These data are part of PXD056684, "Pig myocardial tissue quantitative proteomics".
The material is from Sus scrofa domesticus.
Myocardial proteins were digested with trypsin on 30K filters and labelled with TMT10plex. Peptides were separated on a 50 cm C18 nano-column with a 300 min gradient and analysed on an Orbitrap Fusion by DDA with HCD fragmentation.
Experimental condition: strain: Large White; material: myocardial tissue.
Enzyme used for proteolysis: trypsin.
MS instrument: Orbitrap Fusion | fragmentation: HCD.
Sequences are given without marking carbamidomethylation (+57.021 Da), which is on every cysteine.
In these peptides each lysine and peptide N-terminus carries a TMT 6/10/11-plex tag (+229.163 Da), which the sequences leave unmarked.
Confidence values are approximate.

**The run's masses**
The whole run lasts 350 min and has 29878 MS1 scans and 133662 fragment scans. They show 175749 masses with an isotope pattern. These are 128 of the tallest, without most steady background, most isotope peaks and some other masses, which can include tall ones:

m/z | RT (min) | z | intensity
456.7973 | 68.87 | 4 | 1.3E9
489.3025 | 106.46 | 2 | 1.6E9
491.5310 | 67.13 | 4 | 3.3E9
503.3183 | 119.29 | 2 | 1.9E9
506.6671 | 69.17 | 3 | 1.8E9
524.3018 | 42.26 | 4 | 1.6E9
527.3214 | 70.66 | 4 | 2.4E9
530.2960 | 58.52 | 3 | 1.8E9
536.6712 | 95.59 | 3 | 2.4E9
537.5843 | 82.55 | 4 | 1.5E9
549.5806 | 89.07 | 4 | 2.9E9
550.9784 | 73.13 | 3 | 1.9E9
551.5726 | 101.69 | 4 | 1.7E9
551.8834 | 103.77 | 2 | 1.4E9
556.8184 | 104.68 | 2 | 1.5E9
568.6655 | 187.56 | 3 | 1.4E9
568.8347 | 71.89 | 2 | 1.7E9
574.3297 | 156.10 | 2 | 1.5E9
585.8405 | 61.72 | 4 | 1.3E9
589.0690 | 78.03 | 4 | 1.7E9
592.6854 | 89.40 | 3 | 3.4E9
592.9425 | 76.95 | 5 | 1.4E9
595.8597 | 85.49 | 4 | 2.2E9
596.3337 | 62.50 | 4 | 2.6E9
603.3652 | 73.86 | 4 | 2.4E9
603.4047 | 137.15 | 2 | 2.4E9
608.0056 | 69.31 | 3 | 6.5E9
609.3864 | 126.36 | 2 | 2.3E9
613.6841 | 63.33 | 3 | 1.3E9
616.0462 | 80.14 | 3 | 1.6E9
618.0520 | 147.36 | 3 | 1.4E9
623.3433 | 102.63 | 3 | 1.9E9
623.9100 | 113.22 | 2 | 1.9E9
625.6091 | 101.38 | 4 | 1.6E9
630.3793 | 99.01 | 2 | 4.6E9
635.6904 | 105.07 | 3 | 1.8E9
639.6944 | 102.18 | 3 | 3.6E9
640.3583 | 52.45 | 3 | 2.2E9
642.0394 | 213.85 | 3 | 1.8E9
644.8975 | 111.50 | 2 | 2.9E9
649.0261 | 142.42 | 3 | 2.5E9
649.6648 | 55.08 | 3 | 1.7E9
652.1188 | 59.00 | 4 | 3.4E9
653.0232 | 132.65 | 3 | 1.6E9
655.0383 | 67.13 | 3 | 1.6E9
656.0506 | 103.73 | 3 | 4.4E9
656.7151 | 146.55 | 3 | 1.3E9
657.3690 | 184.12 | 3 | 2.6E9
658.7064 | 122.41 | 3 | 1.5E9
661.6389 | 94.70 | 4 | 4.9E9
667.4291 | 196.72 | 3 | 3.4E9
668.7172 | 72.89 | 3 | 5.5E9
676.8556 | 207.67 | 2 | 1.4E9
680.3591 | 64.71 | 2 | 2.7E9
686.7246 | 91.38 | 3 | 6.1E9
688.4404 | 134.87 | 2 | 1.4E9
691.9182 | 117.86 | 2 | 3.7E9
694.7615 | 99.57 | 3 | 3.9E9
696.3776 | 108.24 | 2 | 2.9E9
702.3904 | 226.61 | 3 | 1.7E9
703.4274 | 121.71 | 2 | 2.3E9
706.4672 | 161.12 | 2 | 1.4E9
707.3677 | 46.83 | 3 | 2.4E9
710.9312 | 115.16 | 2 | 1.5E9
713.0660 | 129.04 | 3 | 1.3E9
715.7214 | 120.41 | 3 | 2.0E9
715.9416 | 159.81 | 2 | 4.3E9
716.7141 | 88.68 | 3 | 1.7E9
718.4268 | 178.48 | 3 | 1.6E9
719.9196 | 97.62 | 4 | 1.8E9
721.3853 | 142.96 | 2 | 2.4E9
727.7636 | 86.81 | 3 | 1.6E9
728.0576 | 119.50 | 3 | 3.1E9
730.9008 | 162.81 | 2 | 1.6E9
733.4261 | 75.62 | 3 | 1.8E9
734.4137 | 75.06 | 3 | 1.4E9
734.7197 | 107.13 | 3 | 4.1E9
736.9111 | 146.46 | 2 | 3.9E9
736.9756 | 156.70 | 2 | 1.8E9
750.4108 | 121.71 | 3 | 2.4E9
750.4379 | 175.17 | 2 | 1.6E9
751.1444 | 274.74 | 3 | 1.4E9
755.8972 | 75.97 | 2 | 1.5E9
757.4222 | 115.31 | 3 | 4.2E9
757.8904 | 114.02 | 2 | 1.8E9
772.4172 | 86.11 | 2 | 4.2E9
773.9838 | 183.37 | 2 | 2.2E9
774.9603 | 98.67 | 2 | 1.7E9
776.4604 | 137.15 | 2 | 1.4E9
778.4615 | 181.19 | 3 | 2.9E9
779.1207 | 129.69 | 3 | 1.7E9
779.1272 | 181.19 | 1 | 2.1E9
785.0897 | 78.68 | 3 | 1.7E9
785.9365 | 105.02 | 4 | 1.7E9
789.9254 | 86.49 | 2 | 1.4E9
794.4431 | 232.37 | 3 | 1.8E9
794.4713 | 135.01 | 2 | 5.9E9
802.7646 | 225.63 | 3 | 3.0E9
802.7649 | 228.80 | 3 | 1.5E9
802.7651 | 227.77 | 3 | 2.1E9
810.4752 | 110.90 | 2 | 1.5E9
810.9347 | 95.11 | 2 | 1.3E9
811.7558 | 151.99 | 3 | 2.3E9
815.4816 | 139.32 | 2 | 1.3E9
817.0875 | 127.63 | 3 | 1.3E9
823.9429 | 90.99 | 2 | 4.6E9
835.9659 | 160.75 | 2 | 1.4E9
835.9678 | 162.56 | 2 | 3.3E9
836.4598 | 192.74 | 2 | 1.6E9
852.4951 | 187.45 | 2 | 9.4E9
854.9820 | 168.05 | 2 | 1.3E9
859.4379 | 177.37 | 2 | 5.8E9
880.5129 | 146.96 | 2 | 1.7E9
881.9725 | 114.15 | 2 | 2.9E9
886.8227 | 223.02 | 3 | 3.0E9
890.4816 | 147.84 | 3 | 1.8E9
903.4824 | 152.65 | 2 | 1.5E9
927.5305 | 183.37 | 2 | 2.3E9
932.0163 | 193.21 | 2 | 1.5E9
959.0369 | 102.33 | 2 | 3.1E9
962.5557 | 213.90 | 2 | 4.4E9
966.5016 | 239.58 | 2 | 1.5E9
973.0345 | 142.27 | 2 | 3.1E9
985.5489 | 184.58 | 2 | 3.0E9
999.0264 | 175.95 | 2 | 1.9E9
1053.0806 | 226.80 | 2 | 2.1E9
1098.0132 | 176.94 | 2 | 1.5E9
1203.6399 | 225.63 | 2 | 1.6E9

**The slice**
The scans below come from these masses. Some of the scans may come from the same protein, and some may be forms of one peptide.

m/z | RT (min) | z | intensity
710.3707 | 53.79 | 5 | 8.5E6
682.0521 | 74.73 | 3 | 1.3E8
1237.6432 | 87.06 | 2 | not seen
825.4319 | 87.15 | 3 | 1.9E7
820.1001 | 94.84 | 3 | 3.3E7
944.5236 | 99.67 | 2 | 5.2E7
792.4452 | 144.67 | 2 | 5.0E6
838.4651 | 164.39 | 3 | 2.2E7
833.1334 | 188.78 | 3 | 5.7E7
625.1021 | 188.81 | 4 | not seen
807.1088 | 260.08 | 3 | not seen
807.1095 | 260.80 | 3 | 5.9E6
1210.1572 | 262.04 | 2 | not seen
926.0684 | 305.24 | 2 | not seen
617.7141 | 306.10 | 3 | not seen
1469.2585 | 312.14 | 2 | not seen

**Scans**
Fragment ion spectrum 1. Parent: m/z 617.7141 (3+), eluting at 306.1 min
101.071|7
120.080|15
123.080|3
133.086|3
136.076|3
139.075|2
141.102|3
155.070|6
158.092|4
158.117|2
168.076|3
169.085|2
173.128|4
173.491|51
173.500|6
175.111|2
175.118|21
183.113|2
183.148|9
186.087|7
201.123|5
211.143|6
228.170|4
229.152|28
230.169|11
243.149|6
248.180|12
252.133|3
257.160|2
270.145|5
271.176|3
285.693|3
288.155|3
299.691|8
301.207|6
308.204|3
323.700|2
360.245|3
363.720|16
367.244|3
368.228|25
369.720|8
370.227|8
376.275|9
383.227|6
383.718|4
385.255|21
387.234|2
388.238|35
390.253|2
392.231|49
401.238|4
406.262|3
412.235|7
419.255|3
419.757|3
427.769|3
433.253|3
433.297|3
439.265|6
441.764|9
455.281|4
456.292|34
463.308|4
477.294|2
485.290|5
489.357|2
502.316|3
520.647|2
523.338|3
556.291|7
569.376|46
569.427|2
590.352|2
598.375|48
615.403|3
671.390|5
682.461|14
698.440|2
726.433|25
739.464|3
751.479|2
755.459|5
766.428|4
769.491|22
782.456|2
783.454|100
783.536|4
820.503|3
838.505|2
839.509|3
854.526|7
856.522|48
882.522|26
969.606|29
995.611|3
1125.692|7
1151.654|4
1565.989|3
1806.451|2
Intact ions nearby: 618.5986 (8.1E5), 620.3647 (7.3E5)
Interpreted peaks: 175.118 is y1 +R, 385.255 is y3 +PL, 456.292 is y4 +A, 569.376 is y5 +L, 682.461 is y6 +L, 769.491 is y7 +S, 856.522 is y8 +S, 969.606 is y9 +L, 1125.692 is y11 +GV, 301.207 is b1 +A, 388.238 is b2 +S, 485.290 is b3 +P, 598.375 is b4 +L, 726.433 is b5 +Q, 783.454 is b6 +G, 882.522 is b7 +V, 995.611 is b8 +L, 158.092 is y1-NH3, 271.176 is y2-NH3, 367.244 is y3-H2O, 368.228 is y3-NH3, 439.265 is y4-NH3, 751.479 is y7-H2O, 838.505 is y8-H2O, 419.757 is y8-H2O 2+, 370.227 is b2-H2O, 766.428 is b6-NH3, 1151.654 is b10-H2O, 360.245 is a2, 698.440 is a5, 755.459 is a6, 854.526 is a7, 173.128 is int(LS-CO), 183.113 is int(LS-H2O), 183.148 is int(PL-CO), 186.087 is int(QG), 201.123 is int(LS), 211.143 is int(PL), 270.145 is int(LSS-H2O), 288.155 is int(LSS), 401.238 is int(LSSL), 101.071 is Q immonium, 230.169 is tag ion
Interpretation: ASPLQGVLSSLLAPLR
Confidence in the match: 0.99
Protein: Collagen alpha-3(VI) chain (A0A8D1GXN3)

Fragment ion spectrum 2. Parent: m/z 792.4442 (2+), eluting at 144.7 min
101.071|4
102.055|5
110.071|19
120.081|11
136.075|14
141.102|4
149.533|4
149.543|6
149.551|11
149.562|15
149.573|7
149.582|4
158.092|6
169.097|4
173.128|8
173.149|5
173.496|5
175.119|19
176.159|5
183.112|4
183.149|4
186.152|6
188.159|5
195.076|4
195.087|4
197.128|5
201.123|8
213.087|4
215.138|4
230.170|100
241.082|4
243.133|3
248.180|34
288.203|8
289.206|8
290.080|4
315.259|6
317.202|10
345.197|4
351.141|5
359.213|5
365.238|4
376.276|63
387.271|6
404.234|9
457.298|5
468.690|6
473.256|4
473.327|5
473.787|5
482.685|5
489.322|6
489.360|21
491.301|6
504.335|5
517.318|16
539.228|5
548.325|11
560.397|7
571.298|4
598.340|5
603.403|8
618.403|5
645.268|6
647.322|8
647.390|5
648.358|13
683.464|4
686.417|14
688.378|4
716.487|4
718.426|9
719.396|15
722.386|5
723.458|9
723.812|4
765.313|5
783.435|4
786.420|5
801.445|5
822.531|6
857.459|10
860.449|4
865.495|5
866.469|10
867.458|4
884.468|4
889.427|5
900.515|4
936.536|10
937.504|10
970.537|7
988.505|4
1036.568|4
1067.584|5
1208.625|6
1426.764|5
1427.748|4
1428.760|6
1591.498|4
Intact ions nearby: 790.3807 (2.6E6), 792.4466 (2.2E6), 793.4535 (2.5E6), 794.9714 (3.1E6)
Interpreted peaks: 376.276 is y1 +K, 491.301 is y2 +N[+0.9840], 548.325 is y3 +G, 647.390 is y4 +V, 718.426 is y5 +A, 865.495 is y6 +F, 936.536 is y7 +A, 1067.584 is y8 +M, 317.202 is b1 +S, 404.234 is b2 +S, 517.318 is b3 +I, 648.358 is b4 +M, 719.396 is b5 +A, 866.469 is b6 +F, 937.504 is b7 +A, 1036.568 is b8 +V, 1208.625 is b10 +GN[+0.9840], 289.206 is a1, 489.322 is a3, 783.435 is parent-H2O 2+, 120.081 is F immonium, 230.170 is tag ion
Interpretation: SSIMAFAVGN[+0.9840]K
Confidence in the match: 0.99
Protein: Collagen alpha-3(VI) chain (A0A8D1GXN3)

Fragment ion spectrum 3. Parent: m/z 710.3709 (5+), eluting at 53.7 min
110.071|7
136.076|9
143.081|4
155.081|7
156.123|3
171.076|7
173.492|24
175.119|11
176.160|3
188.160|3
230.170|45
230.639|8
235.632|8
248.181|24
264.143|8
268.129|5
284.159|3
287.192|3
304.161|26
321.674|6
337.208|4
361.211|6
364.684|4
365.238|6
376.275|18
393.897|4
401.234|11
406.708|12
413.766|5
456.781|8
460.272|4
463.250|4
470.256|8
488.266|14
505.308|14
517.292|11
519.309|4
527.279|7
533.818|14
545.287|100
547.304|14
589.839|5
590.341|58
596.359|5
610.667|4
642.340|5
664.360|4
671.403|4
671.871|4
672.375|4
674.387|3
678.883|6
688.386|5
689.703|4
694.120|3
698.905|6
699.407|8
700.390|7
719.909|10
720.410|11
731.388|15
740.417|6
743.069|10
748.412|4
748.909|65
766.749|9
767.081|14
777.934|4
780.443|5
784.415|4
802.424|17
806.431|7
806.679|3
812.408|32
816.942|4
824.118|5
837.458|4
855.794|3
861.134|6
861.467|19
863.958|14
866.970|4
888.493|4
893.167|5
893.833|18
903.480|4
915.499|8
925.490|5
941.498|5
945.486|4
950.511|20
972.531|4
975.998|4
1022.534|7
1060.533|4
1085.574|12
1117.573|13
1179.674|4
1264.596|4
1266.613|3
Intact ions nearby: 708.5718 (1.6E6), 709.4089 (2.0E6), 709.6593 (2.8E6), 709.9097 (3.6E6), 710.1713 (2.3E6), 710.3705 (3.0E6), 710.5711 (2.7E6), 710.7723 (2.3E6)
Interpreted peaks: nothing assigned
Interpretation: no confident match

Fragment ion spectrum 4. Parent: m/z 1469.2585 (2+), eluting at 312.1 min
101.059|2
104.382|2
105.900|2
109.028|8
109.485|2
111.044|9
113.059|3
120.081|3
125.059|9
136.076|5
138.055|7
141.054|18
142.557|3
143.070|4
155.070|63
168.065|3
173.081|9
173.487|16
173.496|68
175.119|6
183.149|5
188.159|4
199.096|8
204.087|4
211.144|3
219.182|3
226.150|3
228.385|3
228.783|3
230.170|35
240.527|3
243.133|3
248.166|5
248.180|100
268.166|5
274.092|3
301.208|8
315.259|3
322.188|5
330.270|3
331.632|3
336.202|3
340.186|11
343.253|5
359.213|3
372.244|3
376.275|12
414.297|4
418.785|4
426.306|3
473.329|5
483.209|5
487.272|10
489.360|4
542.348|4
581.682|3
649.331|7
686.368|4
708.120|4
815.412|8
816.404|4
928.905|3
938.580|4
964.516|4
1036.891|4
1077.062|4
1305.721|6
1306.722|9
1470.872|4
Interpreted peaks: 175.119 is y1 +R, 322.188 is y2 +F, 649.331 is y5 +PTE, 1305.721 is y11, 301.208 is b1 +A, 372.244 is b2 +A, 487.272 is b3 +D, 686.368 is b5 +QA, 815.412 is b6 +E, 120.081 is F immonium, 230.170 is tag ion, 1306.722 is y11 13C
Interpretation: AADQAELEEIAFDPSLVFIPTEFR
Confidence in the match: 0.90
Protein: Collagen alpha-3(VI) chain (A0A8D1GXN3)

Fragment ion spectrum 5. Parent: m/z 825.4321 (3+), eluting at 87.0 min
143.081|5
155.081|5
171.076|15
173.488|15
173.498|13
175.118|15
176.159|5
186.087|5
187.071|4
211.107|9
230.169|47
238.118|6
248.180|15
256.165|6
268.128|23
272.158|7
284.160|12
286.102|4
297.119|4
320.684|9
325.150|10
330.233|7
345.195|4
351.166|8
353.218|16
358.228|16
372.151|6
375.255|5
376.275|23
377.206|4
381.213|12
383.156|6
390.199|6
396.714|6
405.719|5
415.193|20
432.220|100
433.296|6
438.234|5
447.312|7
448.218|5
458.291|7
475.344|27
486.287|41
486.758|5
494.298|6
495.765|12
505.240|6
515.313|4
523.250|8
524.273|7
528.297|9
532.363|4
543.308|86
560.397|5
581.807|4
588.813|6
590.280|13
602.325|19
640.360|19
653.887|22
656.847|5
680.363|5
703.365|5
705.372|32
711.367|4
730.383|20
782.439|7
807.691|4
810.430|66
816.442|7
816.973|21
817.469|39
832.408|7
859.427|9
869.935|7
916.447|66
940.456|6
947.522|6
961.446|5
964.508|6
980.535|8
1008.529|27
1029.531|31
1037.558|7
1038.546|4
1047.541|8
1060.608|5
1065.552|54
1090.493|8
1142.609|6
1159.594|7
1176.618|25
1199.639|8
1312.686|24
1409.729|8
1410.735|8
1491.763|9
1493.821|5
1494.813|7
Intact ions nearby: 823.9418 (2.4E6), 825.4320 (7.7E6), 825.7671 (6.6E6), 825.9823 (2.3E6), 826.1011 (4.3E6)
Interpreted peaks: 175.118 is y1 +R, 432.220 is y4 +P[+15.9949]GS, 602.325 is y6 +GI, 730.383 is y7 +Q, 859.427 is y8 +E, 916.447 is y9 +G, 1029.531 is y10 +I, 1142.609 is y11 +L, 1199.639 is y12 +G, 1312.686 is y13 +P[+15.9949], 656.847 is y13 2+, 1409.729 is y14 +P, 705.372 is y14 2+, 358.228 is b2 +GA, 486.287 is b3 +Q, 543.308 is b4 +G, 640.360 is b5 +P, 810.430 is b7 +P[+15.9949]G, 1008.529 is b9 +PT, 1065.552 is b10 +G, 415.193 is y4-NH3, 1047.541 is b10-H2O, 330.233 is a2, 458.291 is a3, 515.313 is a4, 782.439 is a7, 980.535 is a9, 1037.558 is a10, 143.081 is int(P[+15.9949]G-CO), 155.081 is int(GP), 171.076 is int(P[+15.9949]G), 186.087 is int(QG), 187.071 is int(GE), 211.107 is int(PP[+15.9949]), 268.128 is int(GPP[+15.9949]), 284.160 is int(P[+15.9949]GL), 325.150 is int(GPP[+15.9949]G), 372.151 is int(GEQG), 381.213 is int(PP[+15.9949]GL), 494.298 is int(PP[+15.9949]GLI), 523.250 is int(PP[+15.9949]GPTG), 230.169 is tag ion, 1410.735 is y14 13C
Interpretation: GAQGPP[+15.9949]GPTGPP[+15.9949]GLIGEQGIP[+15.9949]GSR
Confidence in the match: 0.75
Protein: a variant or close relative of Collagen alpha-3(VI) chain (A0A8D1GXN3), if the peptide is right

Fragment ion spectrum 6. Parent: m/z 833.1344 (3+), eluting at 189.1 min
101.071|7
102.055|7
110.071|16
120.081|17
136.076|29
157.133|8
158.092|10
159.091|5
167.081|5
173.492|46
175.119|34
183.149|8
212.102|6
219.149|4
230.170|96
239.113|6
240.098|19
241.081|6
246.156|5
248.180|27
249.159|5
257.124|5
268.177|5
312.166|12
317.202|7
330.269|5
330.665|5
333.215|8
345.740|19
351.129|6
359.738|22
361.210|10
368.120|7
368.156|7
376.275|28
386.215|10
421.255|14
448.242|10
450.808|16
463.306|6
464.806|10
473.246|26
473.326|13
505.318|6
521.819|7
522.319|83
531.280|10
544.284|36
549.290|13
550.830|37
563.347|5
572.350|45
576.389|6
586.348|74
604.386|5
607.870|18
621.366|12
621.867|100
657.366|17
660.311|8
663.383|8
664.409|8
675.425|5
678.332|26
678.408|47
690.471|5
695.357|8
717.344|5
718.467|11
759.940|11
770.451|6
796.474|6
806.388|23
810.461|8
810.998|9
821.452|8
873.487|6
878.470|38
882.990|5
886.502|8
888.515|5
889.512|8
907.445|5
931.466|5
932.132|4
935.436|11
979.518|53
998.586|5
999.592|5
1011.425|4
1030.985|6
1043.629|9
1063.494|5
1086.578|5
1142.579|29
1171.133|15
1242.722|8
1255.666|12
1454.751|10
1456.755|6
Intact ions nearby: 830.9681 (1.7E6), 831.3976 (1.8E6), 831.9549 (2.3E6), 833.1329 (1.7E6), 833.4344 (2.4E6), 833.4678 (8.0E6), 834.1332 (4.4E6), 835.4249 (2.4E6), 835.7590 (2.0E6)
Interpreted peaks: 175.119 is y1 +R, 421.255 is y3 +FV, 663.383 is y5 +LE, 821.452 is y7 +SA, 878.470 is y8 +G, 979.518 is y9 +T, 1142.579 is y10 +Y, 1255.666 is y11 +L, 1454.751 is y14 +GAA, 361.210 is b1 +M, 718.467 is b2 +K, 359.738 is b2 2+, 464.806 is b4 2+ +PL, 1043.629 is b5 +D, 522.319 is b5 2+, 550.830 is b6 2+ +G, 586.348 is b7 2+ +A, 1242.722 is b8 +A, 621.867 is b8 2+, 678.408 is b9 2+ +L, 759.940 is b10 2+ +Y, 810.461 is b11 2+ +T, 158.092 is y1-NH3, 873.487 is b13-H2O 2+, 333.215 is a1, 690.471 is a2, 102.055 is E immonium, 120.081 is F immonium, 136.076 is Y immonium, 230.170 is tag ion
Interpretation: MKPLDGAALYTGSALEFVR
Confidence in the match: 0.99
Protein: Collagen alpha-3(VI) chain (A0A8D1GXN3)

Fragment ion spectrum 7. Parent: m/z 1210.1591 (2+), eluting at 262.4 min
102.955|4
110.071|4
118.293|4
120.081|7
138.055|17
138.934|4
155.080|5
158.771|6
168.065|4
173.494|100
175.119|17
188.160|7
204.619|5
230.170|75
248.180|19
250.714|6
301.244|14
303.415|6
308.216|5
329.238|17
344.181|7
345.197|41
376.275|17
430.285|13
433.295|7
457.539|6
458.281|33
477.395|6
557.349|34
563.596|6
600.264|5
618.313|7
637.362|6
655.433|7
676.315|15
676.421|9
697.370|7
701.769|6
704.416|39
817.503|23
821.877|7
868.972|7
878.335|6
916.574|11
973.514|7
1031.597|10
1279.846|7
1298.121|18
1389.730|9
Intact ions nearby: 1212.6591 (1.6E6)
Interpreted peaks: 175.119 is y1 +R, 973.514 is y9, 345.197 is b1 +D, 458.281 is b2 +I, 557.349 is b3 +V, 704.416 is b4 +F, 817.503 is b5 +L, 916.574 is b6 +V, 1031.597 is b7 +D, 430.285 is a2, 676.421 is a4, 120.081 is F immonium, 230.170 is tag ion
Interpretation: DIVFLVDGSSALGPANFQAIR
Confidence in the match: 0.90
Protein: Collagen alpha-3(VI) chain (A0A8D1GXN3)

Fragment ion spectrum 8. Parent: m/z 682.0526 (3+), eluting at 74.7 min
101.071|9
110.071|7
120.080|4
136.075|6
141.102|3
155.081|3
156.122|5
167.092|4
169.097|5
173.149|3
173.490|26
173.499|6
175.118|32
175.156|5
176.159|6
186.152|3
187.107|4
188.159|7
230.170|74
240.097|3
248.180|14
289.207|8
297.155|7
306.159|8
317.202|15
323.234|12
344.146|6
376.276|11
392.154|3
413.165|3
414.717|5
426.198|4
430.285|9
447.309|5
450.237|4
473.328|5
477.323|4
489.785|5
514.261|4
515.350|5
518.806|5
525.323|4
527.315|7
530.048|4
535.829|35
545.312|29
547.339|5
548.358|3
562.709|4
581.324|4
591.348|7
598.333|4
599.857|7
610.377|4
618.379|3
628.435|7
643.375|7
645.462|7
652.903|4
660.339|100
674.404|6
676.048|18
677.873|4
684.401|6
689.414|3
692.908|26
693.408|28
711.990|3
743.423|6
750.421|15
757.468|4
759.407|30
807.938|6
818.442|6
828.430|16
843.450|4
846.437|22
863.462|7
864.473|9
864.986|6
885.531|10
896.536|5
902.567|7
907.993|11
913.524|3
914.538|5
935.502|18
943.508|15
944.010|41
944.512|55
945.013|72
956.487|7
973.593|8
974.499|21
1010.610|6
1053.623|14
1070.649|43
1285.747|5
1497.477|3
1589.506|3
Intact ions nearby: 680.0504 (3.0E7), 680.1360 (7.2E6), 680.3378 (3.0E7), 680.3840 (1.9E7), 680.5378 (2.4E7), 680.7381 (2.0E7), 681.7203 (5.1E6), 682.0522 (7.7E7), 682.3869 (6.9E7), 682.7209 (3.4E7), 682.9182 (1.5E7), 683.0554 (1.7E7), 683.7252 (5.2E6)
Interpreted peaks: 175.118 is y1 +R, 645.462 is y3 +LK, 323.234 is y3 2+, 902.567 is y5 +QE, 973.593 is y6 +A, 1070.649 is y7 +P, 535.829 is y7 2+, 599.857 is y8 2+ +Q, 1285.747 is y9 +S, 643.375 is y9 2+, 692.908 is y10 2+ +V, 750.421 is y11 2+ +D, 807.938 is y12 2+ +D, 864.473 is y13 2+ +L, 317.202 is b1 +S, 430.285 is b2 +L, 545.312 is b3 +D, 660.339 is b4 +D, 759.407 is b5 +V, 846.437 is b6 +S, 974.499 is b7 +Q, 515.350 is y2-NH3, 628.435 is y3-NH3, 757.468 is y4-NH3, 885.531 is y5-NH3, 1053.623 is y7-NH3, 527.315 is y7-NH3 2+, 591.348 is y8-NH3 2+, 684.401 is y10-NH3 2+, 828.430 is b6-H2O, 956.487 is b7-H2O, 289.207 is a1, 818.442 is a6, 676.048 is parent-H2O 3+, 141.102 is int(PA-CO), 169.097 is int(PA), 187.107 is int(VS), 297.155 is int(QPA), 344.146 is int(LDD), 426.198 is int(PAQE), 896.536 is int(PAQELK), 101.071 is Q immonium, 230.170 is tag ion, 693.408 is y10 2+ 13C
Interpretation: SLDDVSQPAQELKR
Confidence in the match: 0.99
Protein: Collagen alpha-3(VI) chain (A0A8D1GXN3)

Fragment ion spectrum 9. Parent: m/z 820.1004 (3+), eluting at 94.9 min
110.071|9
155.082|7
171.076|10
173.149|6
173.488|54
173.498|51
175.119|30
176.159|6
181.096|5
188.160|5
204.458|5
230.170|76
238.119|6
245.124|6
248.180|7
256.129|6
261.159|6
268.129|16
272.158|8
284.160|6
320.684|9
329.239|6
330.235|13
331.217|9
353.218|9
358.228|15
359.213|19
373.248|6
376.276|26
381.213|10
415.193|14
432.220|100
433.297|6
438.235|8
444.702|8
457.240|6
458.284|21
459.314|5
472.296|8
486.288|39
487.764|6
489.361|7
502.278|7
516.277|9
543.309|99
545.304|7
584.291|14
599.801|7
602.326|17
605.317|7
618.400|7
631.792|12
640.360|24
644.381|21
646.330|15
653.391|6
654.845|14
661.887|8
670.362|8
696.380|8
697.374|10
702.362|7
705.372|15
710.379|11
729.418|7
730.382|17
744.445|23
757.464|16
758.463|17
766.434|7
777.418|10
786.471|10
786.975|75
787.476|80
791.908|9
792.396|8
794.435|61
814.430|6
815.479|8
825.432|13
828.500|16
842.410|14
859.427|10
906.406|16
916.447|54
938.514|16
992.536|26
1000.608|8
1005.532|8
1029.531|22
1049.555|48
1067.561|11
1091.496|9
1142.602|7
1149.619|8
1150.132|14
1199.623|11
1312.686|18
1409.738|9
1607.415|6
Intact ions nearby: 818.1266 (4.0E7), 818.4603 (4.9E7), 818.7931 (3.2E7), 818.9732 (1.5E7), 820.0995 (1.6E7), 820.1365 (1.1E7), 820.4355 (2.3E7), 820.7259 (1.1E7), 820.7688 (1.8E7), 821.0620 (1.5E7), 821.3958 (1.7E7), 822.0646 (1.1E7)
Interpreted peaks: 175.119 is y1 +R, 432.220 is y4 +P[+15.9949]GS, 545.304 is y5 +I, 602.326 is y6 +G, 730.382 is y7 +Q, 859.427 is y8 +E, 916.447 is y9 +G, 1029.531 is y10 +I, 1312.686 is y13 +P[+15.9949]GL, 1409.738 is y14 +P, 705.372 is y14 2+, 358.228 is b2 +GA, 486.288 is b3 +Q, 543.309 is b4 +G, 640.360 is b5 +P, 794.435 is b7 +PG, 992.536 is b9 +PT, 1049.555 is b10 +G, 245.124 is y2-NH3, 415.193 is y4-NH3, 330.235 is a2, 814.430 is parent-NH3 3+, 155.082 is int(GP), 171.076 is int(P[+15.9949]G), 238.119 is int(GPT-H2O), 256.129 is int(GPT), 268.129 is int(GPP[+15.9949]), 284.160 is int(P[+15.9949]GL), 381.213 is int(PP[+15.9949]GL), 230.170 is tag ion
Interpretation: GAQGPPGPTGPP[+15.9949]GLIGEQGIP[+15.9949]GSR
Confidence in the match: 0.75
Protein: a variant or close relative of Collagen alpha-3(VI) chain (A0A8D1GXN3), if the peptide is right

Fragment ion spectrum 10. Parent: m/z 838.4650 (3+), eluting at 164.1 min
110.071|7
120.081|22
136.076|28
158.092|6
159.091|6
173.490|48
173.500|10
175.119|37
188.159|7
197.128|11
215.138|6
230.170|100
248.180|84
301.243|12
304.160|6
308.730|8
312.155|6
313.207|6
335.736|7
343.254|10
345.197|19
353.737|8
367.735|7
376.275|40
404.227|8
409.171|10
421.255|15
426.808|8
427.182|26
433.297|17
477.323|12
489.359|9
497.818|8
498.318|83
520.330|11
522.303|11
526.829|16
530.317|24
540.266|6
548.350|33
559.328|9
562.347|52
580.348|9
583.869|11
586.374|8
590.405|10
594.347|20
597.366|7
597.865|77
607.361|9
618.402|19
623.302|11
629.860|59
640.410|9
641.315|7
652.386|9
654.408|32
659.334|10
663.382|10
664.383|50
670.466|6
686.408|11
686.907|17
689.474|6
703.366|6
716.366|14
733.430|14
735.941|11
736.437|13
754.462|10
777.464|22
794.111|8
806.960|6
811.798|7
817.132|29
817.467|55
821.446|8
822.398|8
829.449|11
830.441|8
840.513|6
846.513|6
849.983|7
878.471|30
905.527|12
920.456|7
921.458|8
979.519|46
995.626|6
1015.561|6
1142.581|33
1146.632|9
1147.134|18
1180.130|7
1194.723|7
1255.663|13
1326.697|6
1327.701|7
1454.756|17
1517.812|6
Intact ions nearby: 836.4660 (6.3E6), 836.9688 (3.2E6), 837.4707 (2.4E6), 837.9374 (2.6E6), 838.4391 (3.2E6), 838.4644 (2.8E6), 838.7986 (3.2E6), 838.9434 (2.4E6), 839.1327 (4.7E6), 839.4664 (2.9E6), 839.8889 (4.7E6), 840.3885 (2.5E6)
Against scan 6, this peptide measures about 15.99 Da heavier. The peaks in common include scan 6's y3, y5, y7, y8, y9, y10, y11 and y14. Shifted by that mass, divided by the ion's charge: scan 6's b2 2+ to 367.735, b5 2+ to 530.317, b7 2+ to 594.347, b8 2+ to 629.860, b9 2+ to 686.408.
Interpreted peaks: 175.119 is y1 +R, 421.255 is y3 +FV, 663.382 is y5 +LE, 821.446 is y7 +SA, 878.471 is y8 +G, 979.519 is y9 +T, 1142.581 is y10 +Y, 1255.663 is y11 +L, 1326.697 is y12 +A, 1454.756 is y14 +GA, 367.735 is b2 2+ +M[+15.9949]K, 530.317 is b5 2+ +PLD, 594.347 is b7 2+ +GA, 629.860 is b8 2+ +A, 686.408 is b9 2+ +L, 158.092 is y1-NH3, 404.227 is y3-NH3, 670.466 is b2-CH4SO, 995.626 is b5-CH4SO, 1194.723 is b8-CH4SO, 817.132 is parent-CH4SO 3+, 409.171 is int(YTGS), 120.081 is F immonium, 136.076 is Y immonium, 230.170 is tag ion, 686.907 is b9 2+ 13C, 817.467 is parent-CH4SO 3+ 13C, 1327.701 is y12 13C
Interpretation: M[+15.9949]KPLDGAALYTGSALEFVR
Confidence in the match: 0.99
Protein: Collagen alpha-3(VI) chain (A0A8D1GXN3)

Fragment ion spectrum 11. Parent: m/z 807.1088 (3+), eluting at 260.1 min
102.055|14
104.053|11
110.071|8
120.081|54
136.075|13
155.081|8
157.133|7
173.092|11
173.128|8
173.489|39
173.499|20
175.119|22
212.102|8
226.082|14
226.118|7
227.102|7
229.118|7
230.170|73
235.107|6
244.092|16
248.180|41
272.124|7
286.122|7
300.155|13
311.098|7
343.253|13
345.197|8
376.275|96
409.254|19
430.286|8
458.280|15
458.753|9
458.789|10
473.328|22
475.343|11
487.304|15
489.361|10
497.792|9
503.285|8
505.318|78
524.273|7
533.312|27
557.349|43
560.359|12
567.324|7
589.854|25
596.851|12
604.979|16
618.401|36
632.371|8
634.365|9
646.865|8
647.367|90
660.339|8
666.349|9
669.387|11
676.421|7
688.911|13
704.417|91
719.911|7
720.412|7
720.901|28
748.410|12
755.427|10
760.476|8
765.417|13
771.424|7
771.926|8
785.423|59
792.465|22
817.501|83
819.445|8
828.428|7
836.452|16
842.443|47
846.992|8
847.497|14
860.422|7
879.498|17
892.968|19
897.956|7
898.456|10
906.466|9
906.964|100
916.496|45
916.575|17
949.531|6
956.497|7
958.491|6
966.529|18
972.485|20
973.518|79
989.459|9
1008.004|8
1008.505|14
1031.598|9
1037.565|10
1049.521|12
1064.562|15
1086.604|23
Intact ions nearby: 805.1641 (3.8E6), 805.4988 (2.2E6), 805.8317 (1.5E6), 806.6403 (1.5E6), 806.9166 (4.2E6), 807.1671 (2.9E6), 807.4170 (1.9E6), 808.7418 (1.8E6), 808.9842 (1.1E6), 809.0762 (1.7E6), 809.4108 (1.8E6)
Same neutral mass as scan 7, at another charge, but 2 min earlier. Recurring here: scan 7's b2, b3, b4, b5, b6, b7, y1 and y9.
Interpreted peaks: 175.119 is y1 +R, 634.365 is y5, 748.410 is y6 +N, 819.445 is y7 +A, 916.496 is y8 +P, 458.753 is y8 2+, 973.518 is y9 +G, 1086.604 is y10 +L, 345.197 is b1 +D, 458.280 is b2 +I, 557.349 is b3 +V, 704.417 is b4 +F, 817.501 is b5 +L, 916.575 is b6 +V, 1031.598 is b7 +D, 956.497 is y9-NH3, 430.286 is a2, 676.421 is a4, 226.118 is int(GPA), 272.124 is int(VDG), 120.081 is F immonium, 230.170 is tag ion
Interpretation: DIVFLVDGSSALGPANFQAIR
Confidence in the match: 0.99
Protein: Collagen alpha-3(VI) chain (A0A8D1GXN3)

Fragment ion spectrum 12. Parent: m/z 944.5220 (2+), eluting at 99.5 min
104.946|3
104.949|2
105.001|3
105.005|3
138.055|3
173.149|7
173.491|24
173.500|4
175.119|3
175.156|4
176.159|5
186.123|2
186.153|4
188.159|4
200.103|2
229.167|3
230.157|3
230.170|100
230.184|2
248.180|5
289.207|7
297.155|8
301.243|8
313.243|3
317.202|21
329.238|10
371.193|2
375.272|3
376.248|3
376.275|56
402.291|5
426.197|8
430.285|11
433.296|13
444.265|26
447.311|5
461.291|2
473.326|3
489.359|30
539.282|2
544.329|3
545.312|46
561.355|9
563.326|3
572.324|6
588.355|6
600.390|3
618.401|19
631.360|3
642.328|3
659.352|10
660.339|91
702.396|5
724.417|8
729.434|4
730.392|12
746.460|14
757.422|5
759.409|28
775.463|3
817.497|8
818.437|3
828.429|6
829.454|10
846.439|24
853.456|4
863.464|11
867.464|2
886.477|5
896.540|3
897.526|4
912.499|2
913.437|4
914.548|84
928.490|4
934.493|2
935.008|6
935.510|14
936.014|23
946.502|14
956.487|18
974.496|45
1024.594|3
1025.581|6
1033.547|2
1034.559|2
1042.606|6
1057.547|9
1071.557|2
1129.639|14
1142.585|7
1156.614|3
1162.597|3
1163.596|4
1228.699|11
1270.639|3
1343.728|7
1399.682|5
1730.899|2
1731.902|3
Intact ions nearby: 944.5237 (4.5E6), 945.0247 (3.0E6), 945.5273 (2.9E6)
Relative to scan 8, this peptide measures about 156.11 Da lighter. Recurring here: scan 8's b1, b2, b3, b4, b5, b6 and b7. Shifted by that mass: that scan's y3 to 489.359 (y2 here), y5 to 746.460 (y4 here), y6 to 817.497 (y5 here), y7 to 914.548 (y6 here), y9 to 1129.639 (y8 here).
Interpreted peaks: 376.275 is y1 +K, 489.359 is y2 +L, 618.401 is y3 +E, 746.460 is y4 +Q, 817.497 is y5 +A, 914.548 is y6 +P, 1042.606 is y7 +Q, 1129.639 is y8 +S, 1228.699 is y9 +V, 1343.728 is y10 +D, 317.202 is b1 +S, 430.285 is b2 +L, 545.312 is b3 +D, 660.339 is b4 +D, 759.409 is b5 +V, 846.439 is b6 +S, 974.496 is b7 +Q, 1071.557 is b8 +P, 1142.585 is b9 +A, 1270.639 is b10 +Q, 1399.682 is b11 +E, 600.390 is y3-H2O, 729.434 is y4-NH3, 896.540 is y6-H2O, 897.526 is y6-NH3, 1024.594 is y7-H2O, 1025.581 is y7-NH3, 642.328 is b4-H2O, 828.429 is b6-H2O, 956.487 is b7-H2O, 289.207 is a1, 402.291 is a2, 946.502 is a7, 935.510 is parent-H2O 2+, 936.014 is parent-NH3 2+, 200.103 is int(AQ), 297.155 is int(QPA), 371.193 is int(QEL), 426.197 is int(PAQE), 539.282 is int(PAQEL), 230.170 is tag ion
Interpretation: SLDDVSQPAQELK
Confidence in the match: 0.99
Protein: Collagen alpha-3(VI) chain (A0A8D1GXN3)

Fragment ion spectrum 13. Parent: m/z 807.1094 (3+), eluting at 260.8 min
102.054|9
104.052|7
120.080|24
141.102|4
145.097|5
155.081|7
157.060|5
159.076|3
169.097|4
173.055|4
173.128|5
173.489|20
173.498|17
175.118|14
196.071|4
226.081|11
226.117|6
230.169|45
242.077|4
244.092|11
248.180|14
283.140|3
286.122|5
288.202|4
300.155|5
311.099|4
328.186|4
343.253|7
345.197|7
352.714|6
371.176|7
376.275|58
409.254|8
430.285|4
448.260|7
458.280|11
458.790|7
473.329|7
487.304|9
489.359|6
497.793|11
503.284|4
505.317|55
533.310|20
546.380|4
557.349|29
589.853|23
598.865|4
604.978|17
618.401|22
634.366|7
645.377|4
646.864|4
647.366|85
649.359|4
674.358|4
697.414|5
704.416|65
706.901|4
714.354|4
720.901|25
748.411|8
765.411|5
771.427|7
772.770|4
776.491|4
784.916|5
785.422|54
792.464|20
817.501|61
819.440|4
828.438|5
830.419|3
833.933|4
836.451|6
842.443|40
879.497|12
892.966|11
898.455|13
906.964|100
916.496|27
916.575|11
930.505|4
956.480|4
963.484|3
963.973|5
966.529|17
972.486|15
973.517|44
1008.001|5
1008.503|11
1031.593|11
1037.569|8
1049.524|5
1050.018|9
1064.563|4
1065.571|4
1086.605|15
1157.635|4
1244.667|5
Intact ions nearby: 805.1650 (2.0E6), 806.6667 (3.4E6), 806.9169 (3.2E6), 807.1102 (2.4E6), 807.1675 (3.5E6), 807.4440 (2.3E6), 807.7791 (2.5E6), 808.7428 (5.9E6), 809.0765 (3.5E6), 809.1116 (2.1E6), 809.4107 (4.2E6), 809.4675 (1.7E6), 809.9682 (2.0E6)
The same precursor as scan 11. Recurring here: scan 11's b7, y1, y5, y6, y7, y8, y9 and y10.
Interpreted peaks: 175.118 is y1 +R, 288.202 is y2 +I, 487.304 is y4 +QA, 634.366 is y5 +F, 748.411 is y6 +N, 819.440 is y7 +A, 916.496 is y8 +P, 973.517 is y9 +G, 1086.605 is y10 +L, 1157.635 is y11 +A, 1244.667 is y12 +S, 345.197 is b1 +D, 458.280 is b2 +I, 557.349 is b3 +V, 704.416 is b4 +F, 817.501 is b5 +L, 916.575 is b6 +V, 1031.593 is b7 +D, 956.480 is y9-NH3, 430.285 is a2, 226.117 is int(GPA), 283.140 is int(PAN), 328.186 is int(LVD), 120.080 is F immonium, 230.169 is tag ion
Interpretation: DIVFLVDGSSALGPANFQAIR
Confidence in the match: 0.99
Protein: Collagen alpha-3(VI) chain (A0A8D1GXN3)

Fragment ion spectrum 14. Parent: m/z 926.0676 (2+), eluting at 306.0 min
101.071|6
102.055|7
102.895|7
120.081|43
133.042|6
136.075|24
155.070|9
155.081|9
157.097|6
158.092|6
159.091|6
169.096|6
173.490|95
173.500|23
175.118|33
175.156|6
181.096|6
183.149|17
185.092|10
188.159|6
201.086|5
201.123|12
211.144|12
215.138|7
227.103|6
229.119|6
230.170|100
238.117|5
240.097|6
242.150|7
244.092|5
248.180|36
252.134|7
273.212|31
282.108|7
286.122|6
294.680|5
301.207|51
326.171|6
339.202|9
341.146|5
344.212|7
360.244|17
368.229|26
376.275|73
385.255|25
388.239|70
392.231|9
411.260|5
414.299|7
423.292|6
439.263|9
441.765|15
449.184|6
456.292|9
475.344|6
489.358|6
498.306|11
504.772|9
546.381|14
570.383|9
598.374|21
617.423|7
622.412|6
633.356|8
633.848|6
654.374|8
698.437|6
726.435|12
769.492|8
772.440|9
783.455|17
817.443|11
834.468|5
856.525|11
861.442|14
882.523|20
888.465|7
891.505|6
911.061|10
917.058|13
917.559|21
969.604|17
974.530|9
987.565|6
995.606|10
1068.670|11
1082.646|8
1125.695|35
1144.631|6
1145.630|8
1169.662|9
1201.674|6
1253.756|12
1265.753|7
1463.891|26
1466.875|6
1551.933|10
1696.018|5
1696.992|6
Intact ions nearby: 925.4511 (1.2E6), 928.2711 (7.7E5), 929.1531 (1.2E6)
Same neutral mass as scan 1, in a different charge state and at about the same time. The peaks in common include that scan's b8, y1, y3, y4, y7, y8, y9 and y11.
Interpreted peaks: 175.118 is y1 +R, 385.255 is y3 +PL, 456.292 is y4 +A, 769.492 is y7 +SLL, 856.525 is y8 +S, 969.604 is y9 +L, 1068.670 is y10 +V, 1125.695 is y11 +G, 1253.756 is y12 +Q, 1463.891 is y14 +PL, 301.207 is b1 +A, 388.239 is b2 +S, 598.374 is b4 +PL, 726.435 is b5 +Q, 783.455 is b6 +G, 882.523 is b7 +V, 995.606 is b8 +L, 1082.646 is b9 +S, 1169.662 is b10 +S, 1466.875 is b13 +LLA, 158.092 is y1-NH3, 368.229 is y3-NH3, 439.263 is y4-NH3, 273.212 is a1, 360.244 is a2, 570.383 is a4, 698.437 is a5, 917.058 is parent-H2O 2+, 917.559 is parent-NH3 2+, 339.202 is int(PLQ), 101.071 is Q immonium, 230.170 is tag ion
Interpretation: ASPLQGVLSSLLAPLR
Confidence in the match: 0.99
Protein: Collagen alpha-3(VI) chain (A0A8D1GXN3)

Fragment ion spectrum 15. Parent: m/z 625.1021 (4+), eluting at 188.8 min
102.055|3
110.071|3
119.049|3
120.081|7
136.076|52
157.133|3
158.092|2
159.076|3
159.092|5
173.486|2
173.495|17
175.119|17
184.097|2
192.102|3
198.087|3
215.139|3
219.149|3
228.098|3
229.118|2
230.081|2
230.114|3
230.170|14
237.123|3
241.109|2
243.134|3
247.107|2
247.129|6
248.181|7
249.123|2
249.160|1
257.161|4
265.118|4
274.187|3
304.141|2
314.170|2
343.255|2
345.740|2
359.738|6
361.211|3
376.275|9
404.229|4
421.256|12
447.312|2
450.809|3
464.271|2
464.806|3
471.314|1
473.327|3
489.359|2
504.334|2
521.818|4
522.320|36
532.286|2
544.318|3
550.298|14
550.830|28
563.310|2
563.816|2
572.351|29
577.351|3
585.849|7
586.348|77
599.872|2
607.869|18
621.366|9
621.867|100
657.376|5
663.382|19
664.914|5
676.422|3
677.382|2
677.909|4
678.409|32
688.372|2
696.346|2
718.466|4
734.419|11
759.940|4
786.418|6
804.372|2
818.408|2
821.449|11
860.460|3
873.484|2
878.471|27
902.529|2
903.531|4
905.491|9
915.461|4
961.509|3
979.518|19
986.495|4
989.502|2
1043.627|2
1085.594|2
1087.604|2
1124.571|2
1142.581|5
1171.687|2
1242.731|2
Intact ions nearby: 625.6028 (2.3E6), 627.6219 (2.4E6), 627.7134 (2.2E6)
Same neutral mass as scan 6, at another charge and at about the same time. Recurring here: that scan's b10 2+, y1, y3, y5, y7, y8, y9 and y10.
Interpreted peaks: 175.119 is y1 +R, 274.187 is y2 +V, 421.256 is y3 +F, 550.298 is y4 +E, 663.382 is y5 +L, 734.419 is y6 +A, 821.449 is y7 +S, 878.471 is y8 +G, 979.518 is y9 +T, 1142.581 is y10 +Y, 361.211 is b1 +M, 718.466 is b2 +K, 359.738 is b2 2+, 464.806 is b4 2+ +PL, 1043.627 is b5 +D, 522.320 is b5 2+, 550.830 is b6 2+ +G, 1171.687 is b7 +A, 586.348 is b7 2+, 1242.731 is b8 +A, 621.867 is b8 2+, 678.409 is b9 2+ +L, 759.940 is b10 2+ +Y, 158.092 is y1-NH3, 257.161 is y2-NH3, 404.229 is y3-NH3, 532.286 is y4-H2O, 860.460 is y8-H2O, 961.509 is y9-H2O, 1124.571 is y10-H2O, 873.484 is b13-H2O 2+, 159.076 is int(TG), 215.139 is int(LE-CO), 229.118 is int(LD), 237.123 is int(YT-CO), 243.134 is int(LE), 247.107 is int(YT-H2O), 265.118 is int(YT), 314.170 is int(ALE), 102.055 is E immonium, 120.081 is F immonium, 136.076 is Y immonium, 230.170 is tag ion
Interpretation: MKPLDGAALYTGSALEFVR
Confidence in the match: 0.99
Protein: Collagen alpha-3(VI) chain (A0A8D1GXN3)

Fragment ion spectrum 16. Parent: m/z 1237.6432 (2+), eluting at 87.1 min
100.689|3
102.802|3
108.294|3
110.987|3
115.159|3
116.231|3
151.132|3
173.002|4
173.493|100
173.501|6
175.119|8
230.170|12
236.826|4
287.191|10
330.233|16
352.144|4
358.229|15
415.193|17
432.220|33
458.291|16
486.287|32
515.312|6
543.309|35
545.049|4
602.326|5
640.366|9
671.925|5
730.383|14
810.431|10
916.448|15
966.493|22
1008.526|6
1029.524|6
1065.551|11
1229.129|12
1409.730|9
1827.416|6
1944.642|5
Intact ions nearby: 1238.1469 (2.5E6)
Interpreted peaks: 175.119 is y1 +R, 432.220 is y4 +P[+15.9949]GS, 602.326 is y6 +GI, 730.383 is y7 +Q, 916.448 is y9 +GE, 1029.524 is y10 +I, 1409.730 is y14, 966.493 is y20 2+, 287.191 is b1 +G, 358.229 is b2 +A, 486.287 is b3 +Q, 543.309 is b4 +G, 640.366 is b5 +P, 810.431 is b7 +P[+15.9949]G, 1008.526 is b9 +PT, 1065.551 is b10 +G, 415.193 is y4-NH3, 330.233 is a2, 458.291 is a3, 515.312 is a4, 1229.129 is parent-NH3 2+, 230.170 is tag ion
Interpretation: GAQGPP[+15.9949]GPTGPP[+15.9949]GLIGEQGIP[+15.9949]GSR
Confidence in the match: 0.70
Protein: a variant or close relative of Collagen alpha-3(VI) chain (A0A8D1GXN3), if the peptide is right

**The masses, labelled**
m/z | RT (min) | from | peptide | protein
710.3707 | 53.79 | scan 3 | unknown | -
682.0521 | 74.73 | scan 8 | SLDDVSQPAQELKR | Collagen alpha-3(VI) chain (A0A8D1GXN3)
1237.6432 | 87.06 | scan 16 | GAQGPP[+15.9949]GPTGPP[+15.9949]GLIGEQGIP[+15.9949]GSR (uncertain) | a variant or close relative of Collagen alpha-3(VI) chain (A0A8D1GXN3), if the peptide is right
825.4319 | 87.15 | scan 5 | GAQGPP[+15.9949]GPTGPP[+15.9949]GLIGEQGIP[+15.9949]GSR (uncertain) | a variant or close relative of Collagen alpha-3(VI) chain (A0A8D1GXN3), if the peptide is right
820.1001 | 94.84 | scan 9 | GAQGPPGPTGPP[+15.9949]GLIGEQGIP[+15.9949]GSR (uncertain) | a variant or close relative of Collagen alpha-3(VI) chain (A0A8D1GXN3), if the peptide is right
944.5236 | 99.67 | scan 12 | SLDDVSQPAQELK | Collagen alpha-3(VI) chain (A0A8D1GXN3)
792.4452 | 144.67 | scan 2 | SSIMAFAVGN[+0.9840]K | Collagen alpha-3(VI) chain (A0A8D1GXN3)
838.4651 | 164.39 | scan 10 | M[+15.9949]KPLDGAALYTGSALEFVR | Collagen alpha-3(VI) chain (A0A8D1GXN3)
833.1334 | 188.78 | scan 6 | MKPLDGAALYTGSALEFVR | Collagen alpha-3(VI) chain (A0A8D1GXN3)
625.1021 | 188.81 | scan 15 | MKPLDGAALYTGSALEFVR | Collagen alpha-3(VI) chain (A0A8D1GXN3)
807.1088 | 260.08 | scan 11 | DIVFLVDGSSALGPANFQAIR | Collagen alpha-3(VI) chain (A0A8D1GXN3)
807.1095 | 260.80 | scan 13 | DIVFLVDGSSALGPANFQAIR | Collagen alpha-3(VI) chain (A0A8D1GXN3)
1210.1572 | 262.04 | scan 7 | DIVFLVDGSSALGPANFQAIR | Collagen alpha-3(VI) chain (A0A8D1GXN3)
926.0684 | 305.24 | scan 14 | ASPLQGVLSSLLAPLR | Collagen alpha-3(VI) chain (A0A8D1GXN3)
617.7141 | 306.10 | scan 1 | ASPLQGVLSSLLAPLR | Collagen alpha-3(VI) chain (A0A8D1GXN3)
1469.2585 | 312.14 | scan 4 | AADQAELEEIAFDPSLVFIPTEFR | Collagen alpha-3(VI) chain (A0A8D1GXN3)

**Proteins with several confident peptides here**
- Scans 1, 2, 4, 6, 7, 8, 10, 11, 12, 13, 14 and 15: 7 peptides of Collagen alpha-3(VI) chain (A0A8D1GXN3). These scans cover residues 147-167, 217-235 and 263-327 of its 2697 residues. Scans 5, 9 and 16 may belong here too.